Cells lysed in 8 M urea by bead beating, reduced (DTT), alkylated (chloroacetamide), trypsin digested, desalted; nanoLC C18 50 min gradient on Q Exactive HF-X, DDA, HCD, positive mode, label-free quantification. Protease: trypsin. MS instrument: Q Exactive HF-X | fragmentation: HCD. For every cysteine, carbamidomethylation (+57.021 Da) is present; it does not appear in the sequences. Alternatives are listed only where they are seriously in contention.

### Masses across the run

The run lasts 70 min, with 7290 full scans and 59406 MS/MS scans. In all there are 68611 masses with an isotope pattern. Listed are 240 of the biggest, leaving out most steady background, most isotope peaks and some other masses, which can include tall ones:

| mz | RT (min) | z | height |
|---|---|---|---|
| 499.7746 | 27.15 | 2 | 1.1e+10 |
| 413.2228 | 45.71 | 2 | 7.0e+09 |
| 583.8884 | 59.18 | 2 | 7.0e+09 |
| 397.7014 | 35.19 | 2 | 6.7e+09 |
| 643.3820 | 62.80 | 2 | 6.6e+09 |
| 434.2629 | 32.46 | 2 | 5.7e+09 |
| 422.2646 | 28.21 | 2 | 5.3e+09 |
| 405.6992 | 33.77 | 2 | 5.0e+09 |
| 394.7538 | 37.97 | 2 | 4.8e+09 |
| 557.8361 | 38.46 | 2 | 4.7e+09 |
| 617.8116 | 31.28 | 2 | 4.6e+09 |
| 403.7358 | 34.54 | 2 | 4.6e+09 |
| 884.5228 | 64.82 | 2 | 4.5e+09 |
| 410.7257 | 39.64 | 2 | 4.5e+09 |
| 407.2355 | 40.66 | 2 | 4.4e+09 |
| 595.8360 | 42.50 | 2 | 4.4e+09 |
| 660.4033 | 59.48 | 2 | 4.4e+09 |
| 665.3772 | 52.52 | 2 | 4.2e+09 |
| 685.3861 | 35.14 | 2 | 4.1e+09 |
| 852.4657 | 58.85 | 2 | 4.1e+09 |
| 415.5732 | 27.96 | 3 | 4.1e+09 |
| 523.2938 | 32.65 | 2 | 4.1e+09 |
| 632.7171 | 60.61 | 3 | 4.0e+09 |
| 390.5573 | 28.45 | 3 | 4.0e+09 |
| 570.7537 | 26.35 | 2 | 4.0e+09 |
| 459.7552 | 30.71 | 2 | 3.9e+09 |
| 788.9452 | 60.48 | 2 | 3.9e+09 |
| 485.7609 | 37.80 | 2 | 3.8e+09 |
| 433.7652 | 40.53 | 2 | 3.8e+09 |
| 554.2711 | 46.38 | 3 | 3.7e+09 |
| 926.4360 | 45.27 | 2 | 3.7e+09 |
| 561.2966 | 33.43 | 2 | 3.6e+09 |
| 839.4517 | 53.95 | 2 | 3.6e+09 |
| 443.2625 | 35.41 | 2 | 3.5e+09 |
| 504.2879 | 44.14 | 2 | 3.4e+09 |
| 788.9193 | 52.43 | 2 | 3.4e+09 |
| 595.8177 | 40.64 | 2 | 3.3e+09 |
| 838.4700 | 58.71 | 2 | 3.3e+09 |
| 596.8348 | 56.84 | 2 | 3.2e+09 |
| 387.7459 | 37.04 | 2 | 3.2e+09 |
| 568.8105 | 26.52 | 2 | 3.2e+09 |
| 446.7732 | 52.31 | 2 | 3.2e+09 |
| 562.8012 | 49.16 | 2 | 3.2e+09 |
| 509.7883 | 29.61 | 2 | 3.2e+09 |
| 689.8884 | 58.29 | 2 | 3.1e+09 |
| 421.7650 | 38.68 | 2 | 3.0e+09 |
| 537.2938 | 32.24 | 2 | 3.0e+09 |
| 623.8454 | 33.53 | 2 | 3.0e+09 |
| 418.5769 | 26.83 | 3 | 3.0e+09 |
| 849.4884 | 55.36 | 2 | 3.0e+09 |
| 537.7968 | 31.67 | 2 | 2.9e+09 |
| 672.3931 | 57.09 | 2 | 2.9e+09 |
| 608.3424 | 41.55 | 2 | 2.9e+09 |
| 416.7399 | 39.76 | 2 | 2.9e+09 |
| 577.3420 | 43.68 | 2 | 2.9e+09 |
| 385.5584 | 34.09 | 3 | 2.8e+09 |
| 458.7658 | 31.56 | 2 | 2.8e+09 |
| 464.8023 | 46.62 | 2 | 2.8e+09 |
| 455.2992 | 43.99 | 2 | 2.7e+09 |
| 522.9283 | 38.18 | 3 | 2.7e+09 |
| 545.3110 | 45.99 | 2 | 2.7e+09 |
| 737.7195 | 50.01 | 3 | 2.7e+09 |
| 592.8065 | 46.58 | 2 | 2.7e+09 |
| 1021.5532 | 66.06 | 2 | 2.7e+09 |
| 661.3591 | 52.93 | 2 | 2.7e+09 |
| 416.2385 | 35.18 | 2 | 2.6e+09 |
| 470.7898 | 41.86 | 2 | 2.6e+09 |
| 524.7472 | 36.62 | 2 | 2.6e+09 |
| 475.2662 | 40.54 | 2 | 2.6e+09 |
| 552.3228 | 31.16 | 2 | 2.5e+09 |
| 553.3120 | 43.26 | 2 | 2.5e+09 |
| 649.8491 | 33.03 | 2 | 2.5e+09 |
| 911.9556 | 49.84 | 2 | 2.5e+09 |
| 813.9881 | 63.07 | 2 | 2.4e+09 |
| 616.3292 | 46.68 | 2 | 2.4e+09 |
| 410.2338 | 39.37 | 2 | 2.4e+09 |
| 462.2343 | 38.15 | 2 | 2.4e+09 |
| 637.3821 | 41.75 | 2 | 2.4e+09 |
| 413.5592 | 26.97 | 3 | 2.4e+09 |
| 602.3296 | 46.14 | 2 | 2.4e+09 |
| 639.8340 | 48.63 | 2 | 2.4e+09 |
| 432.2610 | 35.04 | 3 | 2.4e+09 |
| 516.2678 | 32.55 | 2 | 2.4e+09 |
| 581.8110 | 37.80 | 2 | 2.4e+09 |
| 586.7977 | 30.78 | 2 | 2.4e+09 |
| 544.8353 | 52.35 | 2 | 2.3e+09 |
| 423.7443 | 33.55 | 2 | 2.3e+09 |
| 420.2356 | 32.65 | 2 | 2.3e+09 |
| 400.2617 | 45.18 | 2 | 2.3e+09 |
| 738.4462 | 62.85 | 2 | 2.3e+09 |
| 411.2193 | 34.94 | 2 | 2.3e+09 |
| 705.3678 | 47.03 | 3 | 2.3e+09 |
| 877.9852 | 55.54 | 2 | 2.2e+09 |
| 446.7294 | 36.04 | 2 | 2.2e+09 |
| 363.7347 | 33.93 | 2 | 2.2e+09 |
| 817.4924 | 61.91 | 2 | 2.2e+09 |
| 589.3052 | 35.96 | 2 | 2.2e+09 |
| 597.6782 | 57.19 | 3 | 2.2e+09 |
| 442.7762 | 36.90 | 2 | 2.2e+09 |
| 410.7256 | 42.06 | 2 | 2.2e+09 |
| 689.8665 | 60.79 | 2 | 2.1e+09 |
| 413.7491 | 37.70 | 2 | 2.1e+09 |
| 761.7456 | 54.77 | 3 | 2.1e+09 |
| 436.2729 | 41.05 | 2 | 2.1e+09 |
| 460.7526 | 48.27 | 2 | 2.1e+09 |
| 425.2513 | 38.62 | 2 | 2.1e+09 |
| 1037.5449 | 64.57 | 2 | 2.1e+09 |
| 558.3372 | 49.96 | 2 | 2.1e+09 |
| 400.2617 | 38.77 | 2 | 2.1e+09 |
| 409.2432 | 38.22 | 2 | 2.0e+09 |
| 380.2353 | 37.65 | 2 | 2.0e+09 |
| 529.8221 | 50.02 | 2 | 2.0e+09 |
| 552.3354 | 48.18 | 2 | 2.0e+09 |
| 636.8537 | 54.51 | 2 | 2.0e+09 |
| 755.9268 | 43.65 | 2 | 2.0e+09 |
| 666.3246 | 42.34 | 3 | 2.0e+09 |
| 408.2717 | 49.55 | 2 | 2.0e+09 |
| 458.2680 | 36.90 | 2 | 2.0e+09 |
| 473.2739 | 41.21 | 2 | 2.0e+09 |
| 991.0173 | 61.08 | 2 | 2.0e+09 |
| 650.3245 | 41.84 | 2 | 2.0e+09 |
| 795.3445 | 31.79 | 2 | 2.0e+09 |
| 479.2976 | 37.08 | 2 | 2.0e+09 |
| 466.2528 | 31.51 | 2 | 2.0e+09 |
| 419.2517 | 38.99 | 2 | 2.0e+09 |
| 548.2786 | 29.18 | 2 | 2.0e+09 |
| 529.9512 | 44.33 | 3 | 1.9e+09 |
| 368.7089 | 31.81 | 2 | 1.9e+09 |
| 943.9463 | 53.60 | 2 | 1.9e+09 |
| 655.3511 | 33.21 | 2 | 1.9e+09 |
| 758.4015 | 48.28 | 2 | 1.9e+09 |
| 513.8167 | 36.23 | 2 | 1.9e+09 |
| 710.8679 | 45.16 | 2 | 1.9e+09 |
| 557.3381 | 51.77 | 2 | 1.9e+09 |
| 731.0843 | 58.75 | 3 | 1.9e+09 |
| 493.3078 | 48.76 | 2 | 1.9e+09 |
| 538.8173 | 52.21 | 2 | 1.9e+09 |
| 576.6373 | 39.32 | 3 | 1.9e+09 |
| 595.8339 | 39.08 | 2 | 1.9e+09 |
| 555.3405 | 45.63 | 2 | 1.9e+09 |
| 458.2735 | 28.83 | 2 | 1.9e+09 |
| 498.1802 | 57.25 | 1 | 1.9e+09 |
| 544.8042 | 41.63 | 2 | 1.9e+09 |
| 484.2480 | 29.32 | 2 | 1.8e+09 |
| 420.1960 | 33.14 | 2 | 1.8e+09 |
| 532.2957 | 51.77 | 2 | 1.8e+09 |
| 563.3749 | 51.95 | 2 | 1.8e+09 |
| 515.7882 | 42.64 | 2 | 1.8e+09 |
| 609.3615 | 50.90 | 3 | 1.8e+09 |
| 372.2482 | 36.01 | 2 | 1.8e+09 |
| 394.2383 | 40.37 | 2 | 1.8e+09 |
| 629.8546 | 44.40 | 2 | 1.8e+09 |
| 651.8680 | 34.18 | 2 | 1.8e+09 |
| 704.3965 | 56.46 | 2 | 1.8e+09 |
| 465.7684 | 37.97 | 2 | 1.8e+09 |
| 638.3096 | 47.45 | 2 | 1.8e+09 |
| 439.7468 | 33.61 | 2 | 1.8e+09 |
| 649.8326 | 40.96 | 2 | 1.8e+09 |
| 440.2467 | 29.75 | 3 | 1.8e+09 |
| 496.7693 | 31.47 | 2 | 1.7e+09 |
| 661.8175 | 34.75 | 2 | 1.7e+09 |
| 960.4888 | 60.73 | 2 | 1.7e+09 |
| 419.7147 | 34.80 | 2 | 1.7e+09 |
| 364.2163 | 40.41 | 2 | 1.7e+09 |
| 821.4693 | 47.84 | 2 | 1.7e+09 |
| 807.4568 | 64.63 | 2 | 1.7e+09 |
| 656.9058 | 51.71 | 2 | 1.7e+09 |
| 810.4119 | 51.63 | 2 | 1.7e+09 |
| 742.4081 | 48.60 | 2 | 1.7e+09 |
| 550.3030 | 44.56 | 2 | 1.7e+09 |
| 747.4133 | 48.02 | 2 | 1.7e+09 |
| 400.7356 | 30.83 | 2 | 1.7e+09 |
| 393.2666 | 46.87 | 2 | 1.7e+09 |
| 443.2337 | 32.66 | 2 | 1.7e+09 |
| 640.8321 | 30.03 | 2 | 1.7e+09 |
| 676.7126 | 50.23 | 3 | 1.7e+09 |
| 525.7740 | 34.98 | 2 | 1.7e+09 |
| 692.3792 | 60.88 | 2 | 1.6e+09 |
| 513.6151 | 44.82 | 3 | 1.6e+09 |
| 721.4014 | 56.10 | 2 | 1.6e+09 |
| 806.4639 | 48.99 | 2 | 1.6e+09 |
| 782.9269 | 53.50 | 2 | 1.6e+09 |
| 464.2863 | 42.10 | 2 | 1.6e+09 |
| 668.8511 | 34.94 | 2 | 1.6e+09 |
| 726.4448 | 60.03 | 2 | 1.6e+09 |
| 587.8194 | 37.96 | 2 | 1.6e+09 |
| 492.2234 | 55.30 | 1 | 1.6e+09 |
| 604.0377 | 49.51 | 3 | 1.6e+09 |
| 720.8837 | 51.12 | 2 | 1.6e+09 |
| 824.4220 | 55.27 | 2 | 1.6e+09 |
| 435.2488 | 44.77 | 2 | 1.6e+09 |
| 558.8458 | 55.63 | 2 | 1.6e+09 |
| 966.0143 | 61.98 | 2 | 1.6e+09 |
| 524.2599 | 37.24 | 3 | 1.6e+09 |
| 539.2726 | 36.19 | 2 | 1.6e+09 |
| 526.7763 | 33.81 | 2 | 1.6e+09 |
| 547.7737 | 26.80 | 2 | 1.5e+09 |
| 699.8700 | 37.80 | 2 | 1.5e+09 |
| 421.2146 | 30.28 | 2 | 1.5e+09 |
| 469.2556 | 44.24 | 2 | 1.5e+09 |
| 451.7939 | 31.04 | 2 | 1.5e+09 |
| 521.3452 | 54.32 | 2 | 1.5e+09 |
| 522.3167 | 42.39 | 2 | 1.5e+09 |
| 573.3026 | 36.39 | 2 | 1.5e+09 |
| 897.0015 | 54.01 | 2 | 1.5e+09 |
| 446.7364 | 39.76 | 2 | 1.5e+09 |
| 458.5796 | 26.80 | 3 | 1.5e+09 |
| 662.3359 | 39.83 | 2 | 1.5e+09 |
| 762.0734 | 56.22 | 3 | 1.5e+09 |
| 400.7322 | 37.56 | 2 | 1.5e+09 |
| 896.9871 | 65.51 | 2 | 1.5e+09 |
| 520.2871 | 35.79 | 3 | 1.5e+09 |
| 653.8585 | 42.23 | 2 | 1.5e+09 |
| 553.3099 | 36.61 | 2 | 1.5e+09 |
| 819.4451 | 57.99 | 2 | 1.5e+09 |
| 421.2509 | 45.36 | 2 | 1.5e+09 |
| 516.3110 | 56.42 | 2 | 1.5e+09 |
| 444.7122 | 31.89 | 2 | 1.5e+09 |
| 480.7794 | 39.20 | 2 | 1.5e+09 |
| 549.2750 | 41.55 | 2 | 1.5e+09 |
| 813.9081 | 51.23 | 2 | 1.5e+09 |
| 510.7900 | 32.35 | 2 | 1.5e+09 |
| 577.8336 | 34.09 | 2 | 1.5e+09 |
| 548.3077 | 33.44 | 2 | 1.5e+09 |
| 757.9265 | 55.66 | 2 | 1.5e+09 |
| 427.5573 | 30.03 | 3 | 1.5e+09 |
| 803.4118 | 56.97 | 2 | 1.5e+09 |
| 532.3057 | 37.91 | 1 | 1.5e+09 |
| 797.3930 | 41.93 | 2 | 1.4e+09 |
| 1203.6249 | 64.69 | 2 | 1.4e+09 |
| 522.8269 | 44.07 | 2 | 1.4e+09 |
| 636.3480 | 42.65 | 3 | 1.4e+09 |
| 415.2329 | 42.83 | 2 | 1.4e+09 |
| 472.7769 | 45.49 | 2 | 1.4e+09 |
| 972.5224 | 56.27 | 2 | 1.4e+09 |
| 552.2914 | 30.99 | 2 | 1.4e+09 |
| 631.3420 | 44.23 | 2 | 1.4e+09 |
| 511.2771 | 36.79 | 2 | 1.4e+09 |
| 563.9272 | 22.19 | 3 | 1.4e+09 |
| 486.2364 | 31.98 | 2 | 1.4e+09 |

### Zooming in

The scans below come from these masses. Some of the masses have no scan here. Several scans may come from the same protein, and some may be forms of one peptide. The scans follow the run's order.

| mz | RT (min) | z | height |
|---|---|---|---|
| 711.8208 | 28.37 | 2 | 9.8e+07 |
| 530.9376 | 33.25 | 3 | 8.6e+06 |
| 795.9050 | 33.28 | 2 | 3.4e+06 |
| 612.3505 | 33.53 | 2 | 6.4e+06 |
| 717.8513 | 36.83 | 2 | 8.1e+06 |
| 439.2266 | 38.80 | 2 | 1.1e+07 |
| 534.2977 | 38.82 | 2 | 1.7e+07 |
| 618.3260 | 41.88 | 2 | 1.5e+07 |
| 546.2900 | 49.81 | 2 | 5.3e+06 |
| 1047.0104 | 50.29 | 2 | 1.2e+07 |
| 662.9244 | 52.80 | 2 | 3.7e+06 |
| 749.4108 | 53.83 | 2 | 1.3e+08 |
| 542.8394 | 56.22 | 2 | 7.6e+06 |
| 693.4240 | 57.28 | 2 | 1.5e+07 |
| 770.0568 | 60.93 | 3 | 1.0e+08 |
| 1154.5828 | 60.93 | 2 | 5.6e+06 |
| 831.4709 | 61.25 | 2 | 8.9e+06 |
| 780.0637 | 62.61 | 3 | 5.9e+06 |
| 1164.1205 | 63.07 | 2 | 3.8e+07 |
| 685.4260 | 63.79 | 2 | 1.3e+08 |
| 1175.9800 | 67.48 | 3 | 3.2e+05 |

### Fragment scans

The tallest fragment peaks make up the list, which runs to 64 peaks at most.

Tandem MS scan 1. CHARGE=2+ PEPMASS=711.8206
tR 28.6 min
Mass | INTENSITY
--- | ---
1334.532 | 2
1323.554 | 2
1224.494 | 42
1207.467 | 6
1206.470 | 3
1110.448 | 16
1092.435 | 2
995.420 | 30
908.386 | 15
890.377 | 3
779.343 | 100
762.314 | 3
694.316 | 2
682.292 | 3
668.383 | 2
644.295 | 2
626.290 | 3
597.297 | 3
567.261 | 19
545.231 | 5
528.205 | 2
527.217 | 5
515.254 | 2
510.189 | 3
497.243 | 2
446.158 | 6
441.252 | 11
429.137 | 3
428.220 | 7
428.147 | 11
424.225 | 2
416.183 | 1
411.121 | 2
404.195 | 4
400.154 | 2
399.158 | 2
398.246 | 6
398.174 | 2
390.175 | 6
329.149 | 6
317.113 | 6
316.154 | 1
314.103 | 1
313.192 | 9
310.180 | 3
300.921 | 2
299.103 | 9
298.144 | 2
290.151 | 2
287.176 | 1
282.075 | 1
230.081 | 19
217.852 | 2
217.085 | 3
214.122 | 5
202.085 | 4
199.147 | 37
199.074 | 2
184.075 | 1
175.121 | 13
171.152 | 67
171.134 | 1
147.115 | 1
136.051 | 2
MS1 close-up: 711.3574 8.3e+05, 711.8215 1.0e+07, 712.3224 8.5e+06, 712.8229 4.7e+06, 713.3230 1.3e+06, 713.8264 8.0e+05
Ion assignments: 175.121 is y1 | 290.151 is y2 | 404.195 is y3 | 567.261 is y4 | 682.292 is y5 | 779.343 is y6 | 390.175 is y6(2+) | 908.386 is y7 | 995.420 is y8 | 1110.448 is y9 | 1224.494 is y10 | 1323.554 is y11 | 199.147 is b2 | 313.192 is b3 | 428.220 is b4 | 515.254 is b5 | 644.295 is b6 | 762.314 is y6-NH3 | 890.377 is y7-H2O | 1092.435 is y9-H2O | 1207.467 is y10-NH3 | 497.243 is b5-H2O | 626.290 is b6-H2O | 171.152 is a2 | 199.074 is int(SE-H2O) | 202.085 is int(ND-CO) | 214.122 is int(VN) | 217.085 is int(SE) | 230.081 is int(ND) | 299.103 is int(NDS-H2O) | 317.113 is int(NDS) | 329.149 is int(VND) | 416.183 is int(VNDS) | 446.158 is int(NDSE)
Peptide call: VVNDSEPDYNDR [99%]
Source protein: NADH-dependent alcohol dehydrogenase (CNY62_00410, A0A1D2LK50)

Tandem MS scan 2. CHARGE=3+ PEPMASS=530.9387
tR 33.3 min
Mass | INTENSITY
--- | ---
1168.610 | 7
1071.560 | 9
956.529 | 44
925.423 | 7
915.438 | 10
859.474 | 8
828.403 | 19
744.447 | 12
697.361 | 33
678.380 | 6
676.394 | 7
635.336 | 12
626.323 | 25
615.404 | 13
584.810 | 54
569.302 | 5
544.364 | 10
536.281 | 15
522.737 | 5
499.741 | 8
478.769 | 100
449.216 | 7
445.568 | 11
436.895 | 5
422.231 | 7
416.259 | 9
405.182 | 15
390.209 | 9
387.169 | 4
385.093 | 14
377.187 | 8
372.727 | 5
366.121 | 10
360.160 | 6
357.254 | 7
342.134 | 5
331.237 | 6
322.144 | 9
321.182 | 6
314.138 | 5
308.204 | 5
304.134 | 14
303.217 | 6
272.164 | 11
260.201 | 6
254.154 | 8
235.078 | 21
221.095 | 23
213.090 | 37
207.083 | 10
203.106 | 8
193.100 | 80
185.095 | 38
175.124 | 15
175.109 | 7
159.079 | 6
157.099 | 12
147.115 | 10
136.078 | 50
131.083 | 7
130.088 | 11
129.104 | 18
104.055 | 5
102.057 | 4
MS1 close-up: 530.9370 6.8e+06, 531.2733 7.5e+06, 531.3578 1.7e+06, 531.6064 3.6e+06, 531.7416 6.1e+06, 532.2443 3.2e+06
Ion assignments: 303.217 is y2 | 544.364 is y4 | 615.404 is y5 | 308.204 is y5(2+) | 744.447 is y6 | 372.727 is y6(2+) | 859.474 is y7 | 956.529 is y8 | 478.769 is y8(2+) | 1071.560 is y9 | 536.281 is y9(2+) | 1168.610 is y10 | 584.810 is y10(2+) | 635.336 is y11(2+) | 221.095 is b2 | 322.144 is b3 | 626.323 is y11-H2O(2+) | 304.134 is b3-H2O | 405.182 is b4-H2O | 193.100 is a2 | 175.109 is int(TT-CO) | 185.095 is int(PD-CO) | 203.106 is int(TT) | 213.090 is int(PD) | 314.138 is int(TPD) | 342.134 is int(PDE) | 102.057 is imm(E) | 136.078 is imm(Y)
Peptide call: GYTTPDPDEAQIKR [99%]
Source protein: DeoR/GlpR transcriptional regulator (fruR, A0A1D2KVH2)
Probable second peptide in the scan: M(+15.99)SMAGFTSSK (2+, m/z 531.74): 147.115 is y1 | 235.078 is b2 | 321.182 is y3 | 366.121 is b3 | 422.231 is y4 | 569.302 is y5 | 697.361 is y7 | 828.403 is y8 | 915.438 is y9

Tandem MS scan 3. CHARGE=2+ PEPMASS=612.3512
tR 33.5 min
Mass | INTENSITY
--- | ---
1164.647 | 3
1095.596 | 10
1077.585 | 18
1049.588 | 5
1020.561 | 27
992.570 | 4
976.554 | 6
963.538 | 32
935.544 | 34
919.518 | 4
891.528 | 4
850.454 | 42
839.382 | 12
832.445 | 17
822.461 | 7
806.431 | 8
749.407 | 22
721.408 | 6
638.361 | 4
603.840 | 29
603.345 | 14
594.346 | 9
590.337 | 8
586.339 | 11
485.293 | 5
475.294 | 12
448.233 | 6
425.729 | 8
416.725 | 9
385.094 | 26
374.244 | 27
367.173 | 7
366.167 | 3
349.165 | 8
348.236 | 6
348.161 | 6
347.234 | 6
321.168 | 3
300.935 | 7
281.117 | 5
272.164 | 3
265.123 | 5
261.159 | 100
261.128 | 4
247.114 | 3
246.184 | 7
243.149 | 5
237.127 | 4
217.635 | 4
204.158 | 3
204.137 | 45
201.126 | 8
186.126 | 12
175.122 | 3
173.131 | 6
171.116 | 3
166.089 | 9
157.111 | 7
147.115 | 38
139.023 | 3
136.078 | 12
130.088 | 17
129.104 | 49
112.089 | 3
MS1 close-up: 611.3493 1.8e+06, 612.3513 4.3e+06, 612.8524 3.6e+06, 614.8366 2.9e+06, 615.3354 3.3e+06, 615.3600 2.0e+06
Ion assignments: 147.115 is y1 | 204.137 is y2 | 261.159 is y3 | 374.244 is y4 | 475.294 is y5 | 638.361 is y6 | 485.293 is b4 | 586.339 is b5 | 749.407 is b6 | 850.454 is b7 | 425.729 is b7(2+) | 963.538 is b8 | 1020.561 is b9 | 1077.585 is b10 | 129.104 is y1-H2O | 130.088 is y1-NH3 | 186.126 is y2-H2O | 243.149 is y3-H2O | 832.445 is b7-H2O | 416.725 is b7-H2O(2+) | 721.408 is a6 | 822.461 is a7 | 935.544 is a8 | 992.570 is a9 | 1049.588 is a10 | 603.345 is precursor-H2O(2+) | 603.840 is precursor-NH3(2+) | 171.116 is int(IG) | 237.127 is int(TY-CO) | 265.123 is int(TY) | 272.164 is int(TIG) | 112.089 is imm(R-NH3) | 136.078 is imm(Y)
Peptide call: RNITTYTIGGK [99%]
Source protein: DeoR/GlpR transcriptional regulator (fruR, A0A1D2KVH2)

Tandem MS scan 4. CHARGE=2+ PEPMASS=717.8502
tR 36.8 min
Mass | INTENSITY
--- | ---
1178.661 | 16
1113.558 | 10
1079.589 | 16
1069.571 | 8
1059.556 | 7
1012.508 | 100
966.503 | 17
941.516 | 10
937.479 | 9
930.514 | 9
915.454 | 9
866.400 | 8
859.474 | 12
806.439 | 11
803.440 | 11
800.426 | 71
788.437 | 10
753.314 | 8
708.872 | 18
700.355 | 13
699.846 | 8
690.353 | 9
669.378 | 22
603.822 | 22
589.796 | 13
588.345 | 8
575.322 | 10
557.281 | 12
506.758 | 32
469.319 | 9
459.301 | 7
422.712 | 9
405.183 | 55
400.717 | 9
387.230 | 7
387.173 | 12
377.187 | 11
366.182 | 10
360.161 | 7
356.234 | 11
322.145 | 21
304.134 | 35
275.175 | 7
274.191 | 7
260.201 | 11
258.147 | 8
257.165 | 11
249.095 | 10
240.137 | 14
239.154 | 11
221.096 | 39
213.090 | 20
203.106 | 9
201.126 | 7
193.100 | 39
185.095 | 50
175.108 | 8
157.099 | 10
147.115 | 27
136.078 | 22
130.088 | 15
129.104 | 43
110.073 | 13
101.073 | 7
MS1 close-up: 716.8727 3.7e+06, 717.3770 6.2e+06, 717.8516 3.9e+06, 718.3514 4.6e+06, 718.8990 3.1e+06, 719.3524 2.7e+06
Compared with scan 2, this peptide measures about 156.11 Da lighter. The peaks in common include that scan's b2 and b3. Shifted by that mass, divided by the ion's charge: scan 2's y5 to 459.301 (y4 here), y6 to 588.345 (y5 here), y8 to 800.426 (y7 here), y8(2+) to 400.717 (y7(2+) here), y9 to 915.454 (y8 here).
Ion assignments: 147.115 is y1 | 260.201 is y2 | 459.301 is y4 | 588.345 is y5 | 800.426 is y7 | 400.717 is y7(2+) | 915.454 is y8 | 1012.508 is y9 | 506.758 is y9(2+) | 1113.558 is y10 | 557.281 is y10(2+) | 221.096 is b2 | 322.145 is b3 | 129.104 is y1-H2O | 130.088 is y1-NH3 | 304.134 is b3-H2O | 405.183 is b4-H2O | 193.100 is a2 | 185.095 is int(PD-CO) | 203.106 is int(TT) | 213.090 is int(PD) | 101.073 is imm(Q) | 136.078 is imm(Y)
Peptide call: GYTTPDPDEAQIK [99%]
Source protein: DeoR/GlpR transcriptional regulator (fruR, A0A1D2KVH2)
Probable second peptide in the scan: KQVLYLDSNVQK (2+, m/z 717.91): 257.165 is b2 | 275.175 is y2 | 356.234 is b3 | 469.319 is b4 | 575.322 is y5 | 690.353 is y6 | 803.440 is y7 | 966.503 is y8 | 1079.589 is y9 | 1178.661 is y10

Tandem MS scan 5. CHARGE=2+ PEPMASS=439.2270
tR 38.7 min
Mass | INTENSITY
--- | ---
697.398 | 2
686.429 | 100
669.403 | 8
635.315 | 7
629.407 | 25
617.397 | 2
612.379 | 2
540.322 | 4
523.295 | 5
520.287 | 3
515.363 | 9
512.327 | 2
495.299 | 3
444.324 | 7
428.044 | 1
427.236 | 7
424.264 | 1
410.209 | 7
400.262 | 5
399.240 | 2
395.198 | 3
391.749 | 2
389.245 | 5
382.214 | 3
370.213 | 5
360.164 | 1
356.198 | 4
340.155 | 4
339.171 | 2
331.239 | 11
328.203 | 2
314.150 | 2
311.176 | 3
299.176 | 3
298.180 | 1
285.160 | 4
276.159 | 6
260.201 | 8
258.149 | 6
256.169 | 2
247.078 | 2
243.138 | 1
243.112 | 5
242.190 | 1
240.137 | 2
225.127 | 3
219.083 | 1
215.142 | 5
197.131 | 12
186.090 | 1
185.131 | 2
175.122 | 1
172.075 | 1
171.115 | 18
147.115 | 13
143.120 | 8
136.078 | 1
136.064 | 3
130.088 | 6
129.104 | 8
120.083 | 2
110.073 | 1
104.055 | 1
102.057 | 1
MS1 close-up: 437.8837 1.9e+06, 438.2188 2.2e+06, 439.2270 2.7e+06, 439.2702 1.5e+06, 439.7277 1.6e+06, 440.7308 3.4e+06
Ion assignments: 147.115 is y1 | 276.159 is y2 | 389.245 is y3 | 520.287 is y4 | 635.315 is y5 | 243.138 is b2 | 129.104 is y1-H2O | 130.088 is y1-NH3 | 258.149 is y2-H2O | 225.127 is b2-H2O | 340.155 is b3-H2O | 102.057 is a1 | 215.142 is a2 | 104.055 is imm(M)
Peptide call: ELDMIEK [99%]
Source protein: DeoR/GlpR transcriptional regulator (fruR, A0A1D2KVH2)

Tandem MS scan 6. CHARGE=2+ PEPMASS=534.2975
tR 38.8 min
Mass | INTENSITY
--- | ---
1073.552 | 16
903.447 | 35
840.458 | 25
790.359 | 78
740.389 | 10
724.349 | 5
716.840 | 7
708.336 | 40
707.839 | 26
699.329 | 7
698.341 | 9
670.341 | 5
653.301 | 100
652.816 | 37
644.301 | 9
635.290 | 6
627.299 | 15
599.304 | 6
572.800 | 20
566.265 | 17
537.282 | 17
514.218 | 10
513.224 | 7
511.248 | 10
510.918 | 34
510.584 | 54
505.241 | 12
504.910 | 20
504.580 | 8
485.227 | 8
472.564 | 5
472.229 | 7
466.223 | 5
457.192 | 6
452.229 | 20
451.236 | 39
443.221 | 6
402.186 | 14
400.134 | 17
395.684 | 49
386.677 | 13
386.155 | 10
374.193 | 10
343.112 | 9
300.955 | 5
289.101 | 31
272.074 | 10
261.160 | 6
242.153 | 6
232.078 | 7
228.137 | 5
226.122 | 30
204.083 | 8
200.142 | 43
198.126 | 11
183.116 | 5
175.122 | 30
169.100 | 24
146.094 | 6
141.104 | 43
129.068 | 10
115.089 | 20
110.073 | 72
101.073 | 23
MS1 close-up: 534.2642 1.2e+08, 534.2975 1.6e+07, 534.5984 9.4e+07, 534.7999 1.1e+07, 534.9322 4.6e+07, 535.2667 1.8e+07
Ion assignments: 261.160 is y3 | 840.458 is y8 | 228.137 is b2 | 903.447 is b9-H2O | 200.142 is a2
Peptide call: NITTYTIGGK [60%]
Source protein: DeoR/GlpR transcriptional regulator (fruR, A0A1D2KVH2), if the peptide is right

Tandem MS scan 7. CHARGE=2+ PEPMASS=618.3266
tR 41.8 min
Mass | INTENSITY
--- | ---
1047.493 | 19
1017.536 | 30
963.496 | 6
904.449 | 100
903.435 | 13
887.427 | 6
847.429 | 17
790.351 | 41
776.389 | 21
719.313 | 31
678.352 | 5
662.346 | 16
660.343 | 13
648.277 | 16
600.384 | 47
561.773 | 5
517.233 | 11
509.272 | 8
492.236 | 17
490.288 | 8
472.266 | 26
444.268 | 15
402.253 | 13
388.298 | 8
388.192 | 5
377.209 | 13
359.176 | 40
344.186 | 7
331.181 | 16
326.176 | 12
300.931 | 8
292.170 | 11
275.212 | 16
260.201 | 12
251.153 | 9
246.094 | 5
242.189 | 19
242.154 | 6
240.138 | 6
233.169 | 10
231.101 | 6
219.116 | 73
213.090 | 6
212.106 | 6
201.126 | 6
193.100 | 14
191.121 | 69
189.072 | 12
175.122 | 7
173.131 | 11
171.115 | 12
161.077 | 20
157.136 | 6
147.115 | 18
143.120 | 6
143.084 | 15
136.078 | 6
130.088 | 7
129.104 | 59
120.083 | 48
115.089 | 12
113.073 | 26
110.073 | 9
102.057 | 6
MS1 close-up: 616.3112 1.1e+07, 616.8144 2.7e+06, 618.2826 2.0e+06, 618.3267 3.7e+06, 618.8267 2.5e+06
Ion assignments: 147.115 is y1 | 377.209 is y3 | 492.236 is y4 | 662.346 is y6 | 776.389 is y7 | 847.429 is y8 | 904.449 is y9 | 1017.536 is y10 | 509.272 is y10(2+) | 219.116 is b2 | 129.104 is y1-H2O | 130.088 is y1-NH3 | 887.427 is y9-NH3 | 191.121 is a2 | 242.154 is int(IGA) | 102.057 is imm(E) | 120.083 is imm(F)
Peptide call: AFIGANGIDTEK [99%]
Source protein: DeoR/GlpR transcriptional regulator (fruR, A0A1D2KVH2)

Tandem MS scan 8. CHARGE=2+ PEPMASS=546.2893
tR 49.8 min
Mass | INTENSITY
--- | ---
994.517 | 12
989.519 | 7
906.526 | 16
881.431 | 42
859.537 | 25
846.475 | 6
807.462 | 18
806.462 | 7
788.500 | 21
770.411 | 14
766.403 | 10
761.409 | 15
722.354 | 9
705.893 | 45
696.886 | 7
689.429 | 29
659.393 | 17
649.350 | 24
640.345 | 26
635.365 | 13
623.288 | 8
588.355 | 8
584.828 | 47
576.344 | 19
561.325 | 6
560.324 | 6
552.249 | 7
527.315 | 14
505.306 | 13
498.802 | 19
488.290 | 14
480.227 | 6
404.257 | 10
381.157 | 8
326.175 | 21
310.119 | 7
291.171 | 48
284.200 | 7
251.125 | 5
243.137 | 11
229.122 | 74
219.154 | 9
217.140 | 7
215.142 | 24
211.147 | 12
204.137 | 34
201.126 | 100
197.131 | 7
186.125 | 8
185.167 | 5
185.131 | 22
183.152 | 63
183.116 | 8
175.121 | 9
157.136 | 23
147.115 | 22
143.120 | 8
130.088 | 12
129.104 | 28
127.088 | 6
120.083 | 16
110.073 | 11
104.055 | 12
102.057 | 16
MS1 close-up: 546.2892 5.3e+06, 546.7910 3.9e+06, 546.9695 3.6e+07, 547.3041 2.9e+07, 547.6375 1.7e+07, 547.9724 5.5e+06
Ion assignments: 147.115 is y1 | 204.137 is y2 | 488.290 is y6 | 635.365 is y7 | 766.403 is y8 | 881.431 is y9 | 994.517 is y10 | 211.147 is b2 | 326.175 is b3 | 129.104 is y1-H2O | 130.088 is y1-NH3 | 186.125 is y2-H2O | 183.152 is a2 | 104.055 is imm(M) | 120.083 is imm(F)
Peptide call: PIDMFGGGIGK [99%]
Source protein: NADH-dependent alcohol dehydrogenase (CNY62_00410, A0A1D2LK50)

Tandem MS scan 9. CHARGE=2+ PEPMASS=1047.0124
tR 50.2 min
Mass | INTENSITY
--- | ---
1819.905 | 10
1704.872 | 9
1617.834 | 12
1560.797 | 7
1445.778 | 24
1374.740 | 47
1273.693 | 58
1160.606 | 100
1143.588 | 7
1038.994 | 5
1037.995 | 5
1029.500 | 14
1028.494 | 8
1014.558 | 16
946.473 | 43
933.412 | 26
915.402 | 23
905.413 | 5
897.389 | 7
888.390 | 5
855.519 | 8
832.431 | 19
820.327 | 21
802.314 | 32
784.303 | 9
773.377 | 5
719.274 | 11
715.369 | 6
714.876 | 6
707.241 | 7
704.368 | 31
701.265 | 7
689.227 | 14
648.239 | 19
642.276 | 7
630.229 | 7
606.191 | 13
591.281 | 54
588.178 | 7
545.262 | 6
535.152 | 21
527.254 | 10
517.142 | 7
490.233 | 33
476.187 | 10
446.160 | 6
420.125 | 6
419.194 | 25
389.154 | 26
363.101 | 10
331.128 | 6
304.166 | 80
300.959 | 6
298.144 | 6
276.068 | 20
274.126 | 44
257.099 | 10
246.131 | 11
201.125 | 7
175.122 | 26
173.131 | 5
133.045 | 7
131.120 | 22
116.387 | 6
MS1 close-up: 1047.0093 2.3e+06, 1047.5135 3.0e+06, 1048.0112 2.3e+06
Ion assignments: 175.122 is y1 | 304.166 is y2 | 419.194 is y3 | 490.233 is y4 | 591.281 is y5 | 704.368 is y6 | 832.431 is y7 | 946.473 is y8 | 1160.606 is y10 | 1273.693 is y11 | 1374.740 is y12 | 1445.778 is y13 | 1560.797 is y14 | 1617.834 is y15 | 1704.872 is y16 | 1819.905 is y17 | 274.126 is b2 | 389.154 is b3 | 476.187 is b4 | 648.239 is b6 | 719.274 is b7 | 820.327 is b8 | 933.412 is b9 | 1143.588 is y10-NH3 | 714.876 is y13-NH3(2+) | 630.229 is b6-H2O | 701.265 is b7-H2O | 802.314 is b8-H2O | 915.402 is b9-H2O | 1028.494 is b10-H2O | 246.131 is a2 | 905.413 is a9 | 1037.995 is precursor-H2O(2+) | 276.068 is int(CD) | 331.128 is int(SGDA) | 363.101 is int(CDS) | 420.125 is int(CDSG) | 133.045 is imm(C(cam))
Peptide call: ICDSGDATLITNQLTADER [99%]
Source protein: DeoR/GlpR transcriptional regulator (fruR, A0A1D2KVH2)

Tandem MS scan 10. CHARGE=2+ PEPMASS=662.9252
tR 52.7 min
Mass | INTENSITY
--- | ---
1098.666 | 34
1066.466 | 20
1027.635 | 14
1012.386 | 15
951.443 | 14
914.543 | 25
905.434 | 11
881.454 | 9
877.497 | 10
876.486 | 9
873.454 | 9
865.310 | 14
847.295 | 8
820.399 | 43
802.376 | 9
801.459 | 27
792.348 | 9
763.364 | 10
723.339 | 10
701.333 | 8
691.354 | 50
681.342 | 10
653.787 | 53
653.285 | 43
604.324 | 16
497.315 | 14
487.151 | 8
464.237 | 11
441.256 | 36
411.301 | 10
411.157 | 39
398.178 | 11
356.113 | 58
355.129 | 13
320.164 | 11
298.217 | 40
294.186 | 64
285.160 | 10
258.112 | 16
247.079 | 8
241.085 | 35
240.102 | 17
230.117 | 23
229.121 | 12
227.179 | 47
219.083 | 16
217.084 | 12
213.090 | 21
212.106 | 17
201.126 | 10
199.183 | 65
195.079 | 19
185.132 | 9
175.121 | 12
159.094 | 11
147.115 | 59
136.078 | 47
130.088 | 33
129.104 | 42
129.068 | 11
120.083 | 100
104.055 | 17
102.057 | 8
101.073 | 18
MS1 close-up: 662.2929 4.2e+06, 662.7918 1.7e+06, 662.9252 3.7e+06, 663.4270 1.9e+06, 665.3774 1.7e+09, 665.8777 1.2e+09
Ion assignments: 147.115 is y1 | 801.459 is y7 | 914.543 is y8 | 1027.635 is y9 | 1098.666 is y10 | 227.179 is b2 | 298.217 is b3 | 411.301 is b4 | 129.104 is y1-H2O | 130.088 is y1-NH3 | 199.183 is a2 | 101.073 is imm(Q) | 102.057 is imm(E)
Peptide call: IIALIEQQGIVK [90%]
Source protein: DeoR/GlpR transcriptional regulator (fruR, A0A1D2KVH2)
Probable second peptide in the scan: QEDMESYFFK (2+, m/z 662.29): 258.112 is b2 | 294.186 is y2 | 441.256 is y3 | 604.324 is y4 | 691.354 is y5 | 820.399 is y6 | 951.443 is y7 | 1066.466 is y8

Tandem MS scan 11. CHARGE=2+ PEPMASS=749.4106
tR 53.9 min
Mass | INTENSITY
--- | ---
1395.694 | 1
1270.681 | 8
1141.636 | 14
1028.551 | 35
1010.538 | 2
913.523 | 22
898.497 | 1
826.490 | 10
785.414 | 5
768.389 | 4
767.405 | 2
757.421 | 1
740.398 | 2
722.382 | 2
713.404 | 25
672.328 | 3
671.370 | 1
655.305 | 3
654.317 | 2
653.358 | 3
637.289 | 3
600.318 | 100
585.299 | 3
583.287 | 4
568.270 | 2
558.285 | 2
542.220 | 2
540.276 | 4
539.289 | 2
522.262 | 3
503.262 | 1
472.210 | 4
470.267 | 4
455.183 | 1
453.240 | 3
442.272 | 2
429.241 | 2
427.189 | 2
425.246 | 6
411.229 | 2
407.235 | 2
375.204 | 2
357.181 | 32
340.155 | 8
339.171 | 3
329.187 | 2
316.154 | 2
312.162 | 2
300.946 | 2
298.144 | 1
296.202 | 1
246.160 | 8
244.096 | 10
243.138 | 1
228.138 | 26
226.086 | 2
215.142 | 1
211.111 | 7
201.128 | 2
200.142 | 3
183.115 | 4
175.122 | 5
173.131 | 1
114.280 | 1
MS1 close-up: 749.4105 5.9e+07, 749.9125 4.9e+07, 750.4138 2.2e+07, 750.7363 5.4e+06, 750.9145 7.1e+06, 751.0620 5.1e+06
Ion assignments: 175.122 is y1 | 246.160 is y2 | 375.204 is y3 | 503.262 is y4 | 600.318 is y5 | 713.404 is y6 | 826.490 is y7 | 913.523 is y8 | 1028.551 is y9 | 1141.636 is y10 | 1270.681 is y11 | 228.138 is b2 | 357.181 is b3 | 470.267 is b4 | 585.299 is b5 | 672.328 is b6 | 785.414 is b7 | 898.497 is b8 | 583.287 is y5-NH3 | 1010.538 is y9-H2O | 211.111 is b2-NH3 | 339.171 is b3-H2O | 340.155 is b3-NH3 | 453.240 is b4-NH3 | 568.270 is b5-NH3 | 654.317 is b6-H2O | 655.305 is b6-NH3 | 767.405 is b7-H2O | 768.389 is b7-NH3 | 200.142 is a2 | 329.187 is a3 | 442.272 is a4 | 757.421 is a7 | 740.398 is precursor-H2O(2+) | 173.131 is int(SL-CO) | 183.115 is int(SL-H2O) | 201.128 is int(SL) | 215.142 is int(EL-CO) | 226.086 is int(NE-H2O) | 243.138 is int(EL) | 244.096 is int(NE) | 298.144 is int(LDS-H2O) | 316.154 is int(LDS) | 429.241 is int(LDSL) | 472.210 is int(NELD)
Peptide call: LNELDSLIPQEAR [98%]
Source protein: NADH-dependent alcohol dehydrogenase (CNY62_00410, A0A1D2LK50)

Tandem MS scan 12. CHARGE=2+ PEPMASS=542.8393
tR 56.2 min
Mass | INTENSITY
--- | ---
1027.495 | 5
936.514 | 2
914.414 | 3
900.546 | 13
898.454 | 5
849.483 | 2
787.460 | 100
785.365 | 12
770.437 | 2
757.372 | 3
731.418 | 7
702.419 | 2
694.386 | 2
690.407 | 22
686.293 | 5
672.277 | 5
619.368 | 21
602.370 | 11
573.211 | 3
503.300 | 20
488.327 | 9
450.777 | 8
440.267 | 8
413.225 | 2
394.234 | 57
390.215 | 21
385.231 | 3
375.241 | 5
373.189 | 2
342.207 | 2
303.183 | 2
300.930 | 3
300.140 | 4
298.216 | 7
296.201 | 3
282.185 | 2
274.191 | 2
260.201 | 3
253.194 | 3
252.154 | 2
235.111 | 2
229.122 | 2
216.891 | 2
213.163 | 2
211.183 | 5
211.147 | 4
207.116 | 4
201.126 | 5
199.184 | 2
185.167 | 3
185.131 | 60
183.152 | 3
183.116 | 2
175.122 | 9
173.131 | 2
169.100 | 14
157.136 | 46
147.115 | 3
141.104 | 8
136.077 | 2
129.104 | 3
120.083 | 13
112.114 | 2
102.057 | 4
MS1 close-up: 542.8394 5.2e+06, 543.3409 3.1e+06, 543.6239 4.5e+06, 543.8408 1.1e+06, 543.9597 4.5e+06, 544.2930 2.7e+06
Ion assignments: 175.122 is y1 | 274.191 is y2 | 375.241 is y3 | 488.327 is y4 | 619.368 is y5 | 690.407 is y6 | 787.460 is y7 | 394.234 is y7(2+) | 900.546 is y8 | 450.777 is y8(2+) | 185.131 is b2 | 298.216 is b3 | 770.437 is y7-NH3 | 385.231 is y7-H2O(2+) | 157.136 is a2 | 141.104 is int(PA-CO) | 169.100 is int(PA) | 173.131 is int(TV-CO) | 183.116 is int(TV-H2O) | 183.152 is int(LP-CO) | 201.126 is int(TV) | 211.147 is int(LP) | 282.185 is int(LPA) | 300.140 is int(PAM) | 413.225 is int(LPAM)
Peptide call: AILPAMLTVR [99%]
Source protein: NADH-dependent alcohol dehydrogenase (CNY62_00410, A0A1D2LK50)

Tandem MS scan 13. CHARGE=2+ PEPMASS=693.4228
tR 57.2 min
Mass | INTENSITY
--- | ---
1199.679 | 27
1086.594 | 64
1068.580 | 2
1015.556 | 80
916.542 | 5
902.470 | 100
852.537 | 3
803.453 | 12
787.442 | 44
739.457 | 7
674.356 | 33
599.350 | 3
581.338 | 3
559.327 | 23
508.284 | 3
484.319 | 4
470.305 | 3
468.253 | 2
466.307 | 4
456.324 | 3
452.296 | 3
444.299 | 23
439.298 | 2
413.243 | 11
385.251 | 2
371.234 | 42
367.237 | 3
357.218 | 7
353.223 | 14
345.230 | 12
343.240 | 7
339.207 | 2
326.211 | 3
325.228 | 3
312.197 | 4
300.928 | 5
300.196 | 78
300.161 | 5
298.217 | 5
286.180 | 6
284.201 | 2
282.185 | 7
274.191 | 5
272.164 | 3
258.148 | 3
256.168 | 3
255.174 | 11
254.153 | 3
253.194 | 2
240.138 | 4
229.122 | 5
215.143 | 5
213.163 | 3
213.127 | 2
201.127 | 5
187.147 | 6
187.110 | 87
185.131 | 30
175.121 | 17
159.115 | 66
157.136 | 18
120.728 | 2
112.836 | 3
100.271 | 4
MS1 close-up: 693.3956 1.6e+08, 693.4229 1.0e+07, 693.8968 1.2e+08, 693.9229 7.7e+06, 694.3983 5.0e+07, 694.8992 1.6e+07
Ion assignments: 175.121 is y1 | 274.191 is y2 | 803.453 is y7 | 916.542 is y8 | 215.143 is b2 | 286.180 is b3 | 357.218 is b4 | 470.305 is b5 | 739.457 is y7-CH4SO | 852.537 is y8-CH4SO | 339.207 is b4-H2O | 452.296 is b5-H2O | 187.147 is a2
Peptide call: TLAAILPAM(+15.99)LTVR [90%]
Source protein: NADH-dependent alcohol dehydrogenase (CNY62_00410, A0A1D2LK50)
Probable second peptide in the scan: SVLALDLDDVAVR (2+, m/z 693.40): 187.110 is b2 | 300.196 is b3 | 345.230 is y3 | 371.234 is b4 | 444.299 is y4 | 484.319 is b5 | 559.327 is y5 | 599.350 is b6 | 674.356 is y6 | 787.442 is y7 | 902.470 is y8 | 1015.556 is y9 | 1086.594 is y10 | 1199.679 is y11

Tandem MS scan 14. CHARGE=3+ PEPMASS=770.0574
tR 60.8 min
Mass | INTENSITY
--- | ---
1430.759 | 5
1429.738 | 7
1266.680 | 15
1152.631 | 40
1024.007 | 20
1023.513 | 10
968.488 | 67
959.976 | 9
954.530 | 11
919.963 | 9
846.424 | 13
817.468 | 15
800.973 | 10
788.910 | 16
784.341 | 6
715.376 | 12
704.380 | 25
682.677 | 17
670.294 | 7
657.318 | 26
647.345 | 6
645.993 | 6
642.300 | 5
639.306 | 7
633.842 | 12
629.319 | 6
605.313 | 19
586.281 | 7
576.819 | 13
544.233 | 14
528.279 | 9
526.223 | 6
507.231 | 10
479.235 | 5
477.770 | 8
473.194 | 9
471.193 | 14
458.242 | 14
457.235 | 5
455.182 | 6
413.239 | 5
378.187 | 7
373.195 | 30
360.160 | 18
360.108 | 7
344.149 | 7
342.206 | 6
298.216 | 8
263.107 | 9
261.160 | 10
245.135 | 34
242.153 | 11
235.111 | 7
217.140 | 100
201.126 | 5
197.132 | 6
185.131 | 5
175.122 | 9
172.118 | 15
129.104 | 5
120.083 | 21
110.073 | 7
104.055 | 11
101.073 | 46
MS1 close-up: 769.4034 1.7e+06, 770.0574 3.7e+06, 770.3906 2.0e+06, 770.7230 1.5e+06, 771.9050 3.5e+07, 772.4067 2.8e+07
Ion assignments: 175.122 is y1 | 458.242 is y4 | 605.313 is y5 | 704.380 is y6 | 817.468 is y7 | 954.530 is y8 | 477.770 is y8(2+) | 1152.631 is y10 | 576.819 is y10(2+) | 1266.680 is y11 | 633.842 is y11(2+) | 1429.738 is y12 | 715.376 is y12(2+) | 788.910 is y13(2+) | 846.424 is y14(2+) | 919.963 is y15(2+) | 968.488 is y16(2+) | 645.993 is y16(3+) | 245.135 is b2 | 373.195 is b3 | 959.976 is y16-NH3(2+) | 1023.513 is y17-H2O(2+) | 1024.007 is y17-NH3(2+) | 217.140 is a2 | 235.111 is int(FD-CO) | 242.153 is int(IQ) | 263.107 is int(FD) | 360.160 is int(PFD) | 507.231 is int(PFDF) | 670.294 is int(PFDFY) | 784.341 is int(PFDFYN) | 101.073 is imm(Q) | 104.055 is imm(M) | 110.073 is imm(H) | 120.083 is imm(F)
Peptide call: MIQPFDFYNPTHIVFGPER [99%]
Source protein: NADH-dependent alcohol dehydrogenase (CNY62_00410, A0A1D2LK50)

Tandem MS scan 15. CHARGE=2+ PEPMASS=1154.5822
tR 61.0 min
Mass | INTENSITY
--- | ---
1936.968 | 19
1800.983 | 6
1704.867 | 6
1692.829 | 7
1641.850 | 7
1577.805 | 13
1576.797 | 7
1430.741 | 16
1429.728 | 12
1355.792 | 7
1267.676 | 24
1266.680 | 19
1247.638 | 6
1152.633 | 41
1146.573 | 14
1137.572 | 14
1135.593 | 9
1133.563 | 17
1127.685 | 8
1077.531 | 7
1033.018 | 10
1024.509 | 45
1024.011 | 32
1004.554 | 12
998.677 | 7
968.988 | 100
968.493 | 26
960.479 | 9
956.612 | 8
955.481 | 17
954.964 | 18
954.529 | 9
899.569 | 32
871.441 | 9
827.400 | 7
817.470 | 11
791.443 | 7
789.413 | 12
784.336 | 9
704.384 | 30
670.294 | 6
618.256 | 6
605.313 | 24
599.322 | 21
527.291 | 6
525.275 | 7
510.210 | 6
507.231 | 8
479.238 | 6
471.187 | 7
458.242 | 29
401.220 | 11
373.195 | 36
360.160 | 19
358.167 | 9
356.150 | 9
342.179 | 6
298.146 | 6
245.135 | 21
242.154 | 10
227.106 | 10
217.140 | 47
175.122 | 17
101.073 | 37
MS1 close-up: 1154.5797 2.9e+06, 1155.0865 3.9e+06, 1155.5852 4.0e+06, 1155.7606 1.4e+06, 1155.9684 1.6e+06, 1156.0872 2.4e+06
Same neutral mass as scan 14, at another charge and at about the same time. Recurring here: scan 14's y5, y6, y7, y8, y10, y11, y12 and y16(2+).
Ion assignments: 175.122 is y1 | 401.220 is y3 | 458.242 is y4 | 605.313 is y5 | 704.384 is y6 | 817.470 is y7 | 954.529 is y8 | 1152.633 is y10 | 1266.680 is y11 | 1429.728 is y12 | 1576.797 is y13 | 968.493 is y16(2+) | 245.135 is b2 | 373.195 is b3 | 1135.593 is y10-NH3 | 1024.011 is y17-NH3(2+) | 217.140 is a2 | 360.160 is int(PFD) | 507.231 is int(PFDF) | 670.294 is int(PFDFY) | 784.336 is int(PFDFYN) | 101.073 is imm(Q) | 1024.509 is y17-NH3(2+)+i | 1267.676 is y11+i | 1430.741 is y12+i | 1577.805 is y13+i
Peptide call: MIQPFDFYNPTHIVFGPER [99%]
Source protein: NADH-dependent alcohol dehydrogenase (CNY62_00410, A0A1D2LK50)

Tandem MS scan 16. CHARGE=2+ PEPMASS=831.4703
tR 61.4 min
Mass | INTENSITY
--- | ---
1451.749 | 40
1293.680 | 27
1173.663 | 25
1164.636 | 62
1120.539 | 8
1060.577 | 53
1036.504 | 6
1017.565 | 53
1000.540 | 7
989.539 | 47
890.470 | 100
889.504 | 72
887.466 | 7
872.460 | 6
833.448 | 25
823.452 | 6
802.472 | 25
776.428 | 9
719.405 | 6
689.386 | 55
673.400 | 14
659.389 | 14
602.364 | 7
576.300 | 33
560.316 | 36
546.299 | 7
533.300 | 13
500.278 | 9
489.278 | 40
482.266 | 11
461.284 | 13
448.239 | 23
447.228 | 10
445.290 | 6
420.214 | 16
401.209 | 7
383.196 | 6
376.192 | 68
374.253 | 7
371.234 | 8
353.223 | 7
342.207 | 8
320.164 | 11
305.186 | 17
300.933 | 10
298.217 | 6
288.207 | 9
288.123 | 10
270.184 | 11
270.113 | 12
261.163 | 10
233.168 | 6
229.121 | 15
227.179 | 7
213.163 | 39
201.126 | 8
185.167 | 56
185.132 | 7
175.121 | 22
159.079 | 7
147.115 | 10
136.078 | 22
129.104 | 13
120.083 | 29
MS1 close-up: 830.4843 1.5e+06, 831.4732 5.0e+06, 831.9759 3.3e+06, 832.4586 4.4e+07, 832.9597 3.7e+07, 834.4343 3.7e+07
Ion assignments: 147.115 is y1 | 305.186 is y3 | 420.214 is y4 | 533.300 is y5 | 719.405 is y7 | 776.428 is y8 | 833.448 is y9 | 890.470 is y10 | 989.539 is y11 | 1060.577 is y12 | 1173.663 is y13 | 229.121 is b2 | 376.192 is b3 | 489.278 is b4 | 602.364 is b5 | 673.400 is b6 | 129.104 is y1-H2O | 872.460 is y10-H2O | 201.126 is a2 | 461.284 is a4 | 298.217 is int(LLA) | 445.290 is int(FLLA) | 120.083 is imm(F)
Peptide call: IDFLLAVGGGSVIDGTK [99%]
Source protein: NADH-dependent alcohol dehydrogenase (CNY62_00410, A0A1D2LK50)
Probable second peptide in the scan: VLGTEFQSILQCIR (2+, m/z 832.46): 175.121 is y1 | 213.163 is b2 | 270.184 is b3 | 288.207 is y2 | 371.234 is b4 | 448.239 is y3 | 500.278 is b5 | 576.300 is y4 | 689.386 is y5 | 802.472 is y6 | 889.504 is y7 | 1017.565 is y8 | 1164.636 is y9 | 1293.680 is y10 | 1451.749 is y12

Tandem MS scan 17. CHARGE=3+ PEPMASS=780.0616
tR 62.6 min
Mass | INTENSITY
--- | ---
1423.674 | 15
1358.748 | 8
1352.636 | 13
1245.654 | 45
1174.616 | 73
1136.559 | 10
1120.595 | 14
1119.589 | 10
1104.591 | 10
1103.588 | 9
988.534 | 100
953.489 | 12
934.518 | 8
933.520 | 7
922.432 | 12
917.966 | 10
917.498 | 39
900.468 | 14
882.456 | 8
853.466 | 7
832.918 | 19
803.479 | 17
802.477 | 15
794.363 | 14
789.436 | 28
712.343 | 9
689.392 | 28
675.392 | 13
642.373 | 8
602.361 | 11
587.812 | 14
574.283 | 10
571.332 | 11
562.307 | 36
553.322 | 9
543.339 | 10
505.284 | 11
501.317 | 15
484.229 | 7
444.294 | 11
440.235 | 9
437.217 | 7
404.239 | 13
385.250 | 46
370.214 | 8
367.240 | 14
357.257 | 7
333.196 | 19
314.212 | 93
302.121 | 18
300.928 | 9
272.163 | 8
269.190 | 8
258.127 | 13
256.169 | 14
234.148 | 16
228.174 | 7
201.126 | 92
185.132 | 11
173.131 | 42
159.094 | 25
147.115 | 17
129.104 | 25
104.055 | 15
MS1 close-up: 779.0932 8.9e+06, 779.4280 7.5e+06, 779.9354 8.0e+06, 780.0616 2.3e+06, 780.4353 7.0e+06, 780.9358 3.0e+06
Ion assignments: 437.217 is y3 | 574.283 is y4 | 794.363 is y6 | 922.432 is y7 | 1136.559 is y9 | 1352.636 is y11 | 1423.674 is y12 | 712.343 is y12(2+) | 832.918 is y15(2+) | 882.456 is y16(2+) | 917.966 is y17(2+) | 953.489 is y18(2+) | 302.121 is b3-H2O | 104.055 is imm(M)
Peptide call: MSTLAAVGAIASETIQGYHFDR [90%]
Source protein: DeoR/GlpR transcriptional regulator (fruR, A0A1D2KVH2)

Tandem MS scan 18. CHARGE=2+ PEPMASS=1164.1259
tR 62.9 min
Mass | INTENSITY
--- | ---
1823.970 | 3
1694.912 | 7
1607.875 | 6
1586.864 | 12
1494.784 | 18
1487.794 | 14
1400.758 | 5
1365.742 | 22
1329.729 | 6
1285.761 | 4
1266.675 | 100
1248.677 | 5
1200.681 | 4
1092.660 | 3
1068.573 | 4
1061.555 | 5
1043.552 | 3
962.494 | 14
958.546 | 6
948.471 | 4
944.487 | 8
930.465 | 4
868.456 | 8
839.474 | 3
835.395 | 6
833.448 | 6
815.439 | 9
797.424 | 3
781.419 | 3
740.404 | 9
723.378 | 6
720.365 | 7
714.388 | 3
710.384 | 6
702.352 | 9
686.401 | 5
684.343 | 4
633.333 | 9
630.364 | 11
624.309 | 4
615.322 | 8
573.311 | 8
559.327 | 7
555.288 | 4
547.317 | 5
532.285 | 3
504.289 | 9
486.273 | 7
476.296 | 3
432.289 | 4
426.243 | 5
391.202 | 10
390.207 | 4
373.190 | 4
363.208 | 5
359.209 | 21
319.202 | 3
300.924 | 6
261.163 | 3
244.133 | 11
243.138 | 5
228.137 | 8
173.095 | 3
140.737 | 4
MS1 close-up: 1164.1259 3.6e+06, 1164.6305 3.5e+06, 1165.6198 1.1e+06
Ion assignments: 319.202 is y3 | 432.289 is y4 | 547.317 is y5 | 710.384 is y6 | 781.419 is y7 | 868.456 is y8 | 1068.573 is y10 | 1266.675 is y12 | 1365.742 is y13 | 1494.784 is y14 | 1607.875 is y15 | 1694.912 is y16 | 1823.970 is y17 | 173.095 is b2 | 244.133 is b3 | 391.202 is b4 | 504.289 is b5 | 633.333 is b6 | 720.365 is b7 | 833.448 is b8 | 962.494 is b9 | 1061.555 is b10 | 1248.677 is y12-H2O | 373.190 is b4-H2O | 486.273 is b5-H2O | 615.322 is b6-H2O | 702.352 is b7-H2O | 815.439 is b8-H2O | 944.487 is b9-H2O | 1043.552 is b10-H2O | 363.208 is a4 | 476.296 is a5 | 243.138 is int(LE) | 261.163 is int(FL) | 390.207 is int(FLE)
Peptide call: TAAFLESLEVPTSLSAYDLTAK [99%]
Source protein: NADH-dependent alcohol dehydrogenase (CNY62_00410, A0A1D2LK50)

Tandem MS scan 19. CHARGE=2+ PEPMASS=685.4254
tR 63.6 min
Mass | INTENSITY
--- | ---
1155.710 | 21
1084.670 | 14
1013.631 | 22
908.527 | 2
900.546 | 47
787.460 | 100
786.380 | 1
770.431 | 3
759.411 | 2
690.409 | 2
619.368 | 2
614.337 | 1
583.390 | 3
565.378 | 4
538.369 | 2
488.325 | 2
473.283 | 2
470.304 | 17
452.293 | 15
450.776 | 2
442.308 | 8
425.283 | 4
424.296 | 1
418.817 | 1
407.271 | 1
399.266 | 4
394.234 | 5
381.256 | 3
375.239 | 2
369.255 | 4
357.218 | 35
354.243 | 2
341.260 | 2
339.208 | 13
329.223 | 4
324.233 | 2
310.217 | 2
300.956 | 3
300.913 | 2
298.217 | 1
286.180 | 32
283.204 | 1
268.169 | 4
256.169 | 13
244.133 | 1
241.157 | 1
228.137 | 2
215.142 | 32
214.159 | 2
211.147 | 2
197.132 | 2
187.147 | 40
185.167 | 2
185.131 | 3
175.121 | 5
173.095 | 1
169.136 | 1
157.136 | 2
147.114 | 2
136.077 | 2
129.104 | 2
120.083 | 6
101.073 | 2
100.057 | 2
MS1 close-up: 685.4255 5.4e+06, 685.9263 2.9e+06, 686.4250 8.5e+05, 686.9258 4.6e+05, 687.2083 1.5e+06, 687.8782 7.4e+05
Relative to scan 13, this peptide measures about 15.99 Da lighter. Shared peaks include that scan's b2, b3, b4, b5 and y1. Shifted by that mass: that scan's y7 to 787.460, y8 to 900.546.
Ion assignments: 175.121 is y1 | 375.239 is y3 | 488.325 is y4 | 619.368 is y5 | 690.409 is y6 | 787.460 is y7 | 394.234 is y7(2+) | 900.546 is y8 | 450.776 is y8(2+) | 1013.631 is y9 | 1084.670 is y10 | 1155.710 is y11 | 215.142 is b2 | 286.180 is b3 | 357.218 is b4 | 470.304 is b5 | 583.390 is b6 | 770.431 is y7-NH3 | 197.132 is b2-H2O | 268.169 is b3-H2O | 339.208 is b4-H2O | 452.293 is b5-H2O | 565.378 is b6-H2O | 187.147 is a2 | 329.223 is a4 | 442.308 is a5 | 157.136 is int(LA-CO) | 185.131 is int(LA) | 211.147 is int(LP) | 256.169 is int(LAA) | 298.217 is int(AIL) | 324.233 is int(ILP) | 369.255 is int(LAAI)
Peptide call: TLAAILPAMLTVR [99%]
Source protein: NADH-dependent alcohol dehydrogenase (CNY62_00410, A0A1D2LK50)

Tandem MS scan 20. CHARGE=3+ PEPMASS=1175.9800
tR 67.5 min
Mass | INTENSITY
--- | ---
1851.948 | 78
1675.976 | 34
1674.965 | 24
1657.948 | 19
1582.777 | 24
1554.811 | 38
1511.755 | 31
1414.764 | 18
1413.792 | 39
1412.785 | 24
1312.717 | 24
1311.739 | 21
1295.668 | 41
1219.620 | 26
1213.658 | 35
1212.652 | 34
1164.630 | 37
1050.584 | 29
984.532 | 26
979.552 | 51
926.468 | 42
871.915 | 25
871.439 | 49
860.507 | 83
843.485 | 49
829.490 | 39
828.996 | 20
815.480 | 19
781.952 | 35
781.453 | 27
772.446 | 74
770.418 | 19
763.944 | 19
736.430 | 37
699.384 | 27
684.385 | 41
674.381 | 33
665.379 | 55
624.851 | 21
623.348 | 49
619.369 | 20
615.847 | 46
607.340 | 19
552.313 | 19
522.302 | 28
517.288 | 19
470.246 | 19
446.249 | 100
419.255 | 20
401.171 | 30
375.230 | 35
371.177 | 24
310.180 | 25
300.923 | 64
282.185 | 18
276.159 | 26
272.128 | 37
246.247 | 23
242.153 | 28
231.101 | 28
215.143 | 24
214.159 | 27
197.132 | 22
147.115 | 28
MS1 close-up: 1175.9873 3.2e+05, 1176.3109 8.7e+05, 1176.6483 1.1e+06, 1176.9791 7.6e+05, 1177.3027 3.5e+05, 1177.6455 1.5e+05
Ion assignments: 147.115 is y1 | 276.159 is y2 | 375.230 is y3 | 522.302 is y4 | 623.348 is y5 | 736.430 is y6 | 979.552 is y9 | 1050.584 is y10 | 1164.630 is y11 | 1295.668 is y12 | 1511.755 is y14 | 1582.777 is y15 | 1851.948 is y18 | 926.468 is y18(2+) | 242.153 is b2 | 860.507 is b8 | 624.851 is b12(2+) | 674.381 is b13(2+) | 781.453 is b15(2+) | 1674.965 is b16 | 517.288 is y10-NH3(2+) | 843.485 is b8-NH3 | 615.847 is b12-H2O(2+) | 665.379 is b13-H2O(2+) | 772.446 is b15-H2O(2+) | 1657.948 is b16-NH3 | 828.996 is b16-H2O(2+) | 829.490 is b16-NH3(2+) | 214.159 is a2 | 197.132 is int(LT-H2O) | 215.143 is int(LT) | 282.185 is int(ALP) | 781.952 is b15(2+)+i | 1675.976 is b16+i
Peptide call: QLPIHSALPFGSVLTLPATASEMNAGSVITFVEK [99%]
Source protein: NADH-dependent alcohol dehydrogenase (CNY62_00410, A0A1D2LK50)

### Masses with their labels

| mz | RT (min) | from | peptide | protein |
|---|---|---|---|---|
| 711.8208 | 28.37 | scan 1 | VVNDSEPDYNDR | NADH-dependent alcohol dehydrogenase (A0A1D2LK50) |
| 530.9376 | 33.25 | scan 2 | GYTTPDPDEAQIKR | fruR |
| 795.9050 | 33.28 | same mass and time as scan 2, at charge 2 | GYTTPDPDEAQIKR | fruR |
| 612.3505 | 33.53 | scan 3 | RNITTYTIGGK | fruR |
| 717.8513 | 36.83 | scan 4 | GYTTPDPDEAQIK | fruR |
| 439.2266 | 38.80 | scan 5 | ELDMIEK | fruR |
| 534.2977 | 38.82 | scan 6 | NITTYTIGGK (uncertain) | fruR, if the peptide is right |
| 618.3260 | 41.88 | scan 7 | AFIGANGIDTEK | fruR |
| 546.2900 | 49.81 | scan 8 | PIDMFGGGIGK | NADH-dependent alcohol dehydrogenase (A0A1D2LK50) |
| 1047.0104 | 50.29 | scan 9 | ICDSGDATLITNQLTADER | fruR |
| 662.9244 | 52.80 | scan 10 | IIALIEQQGIVK | fruR |
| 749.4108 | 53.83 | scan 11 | LNELDSLIPQEAR | NADH-dependent alcohol dehydrogenase (A0A1D2LK50) |
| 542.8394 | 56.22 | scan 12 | AILPAMLTVR | NADH-dependent alcohol dehydrogenase (A0A1D2LK50) |
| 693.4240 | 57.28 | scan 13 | TLAAILPAM(+15.99)LTVR | NADH-dependent alcohol dehydrogenase (A0A1D2LK50) |
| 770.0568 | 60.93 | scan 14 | MIQPFDFYNPTHIVFGPER | NADH-dependent alcohol dehydrogenase (A0A1D2LK50) |
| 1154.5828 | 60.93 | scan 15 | MIQPFDFYNPTHIVFGPER | NADH-dependent alcohol dehydrogenase (A0A1D2LK50) |
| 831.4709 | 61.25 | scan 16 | IDFLLAVGGGSVIDGTK | NADH-dependent alcohol dehydrogenase (A0A1D2LK50) |
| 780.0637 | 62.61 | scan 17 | MSTLAAVGAIASETIQGYHFDR | fruR |
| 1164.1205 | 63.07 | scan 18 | TAAFLESLEVPTSLSAYDLTAK | NADH-dependent alcohol dehydrogenase (A0A1D2LK50) |
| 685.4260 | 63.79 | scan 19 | TLAAILPAMLTVR | NADH-dependent alcohol dehydrogenase (A0A1D2LK50) |
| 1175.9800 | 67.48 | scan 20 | QLPIHSALPFGSVLTLPATASEMNAGSVITFVEK | NADH-dependent alcohol dehydrogenase (A0A1D2LK50) |

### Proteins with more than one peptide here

- Scans 1, 8, 11, 12, 13, 14, 15, 16, 18, 19 and 20: 9 peptides of NADH-dependent alcohol dehydrogenase (CNY62_00410, A0A1D2LK50). These scans cover residues 1-32, 87-103, 115-159, 233-244, 287-299 and 333-354 of its 390 residues.
- Scans 2, 3, 4, 5, 7, 9, 10 and 17: 8 peptides of DeoR/GlpR transcriptional regulator (fruR, A0A1D2KVH2). These scans cover residues 10-21, 65-71, 132-142, 145-192 and 218-236 of its 248 residues. Scan 6 may belong here too.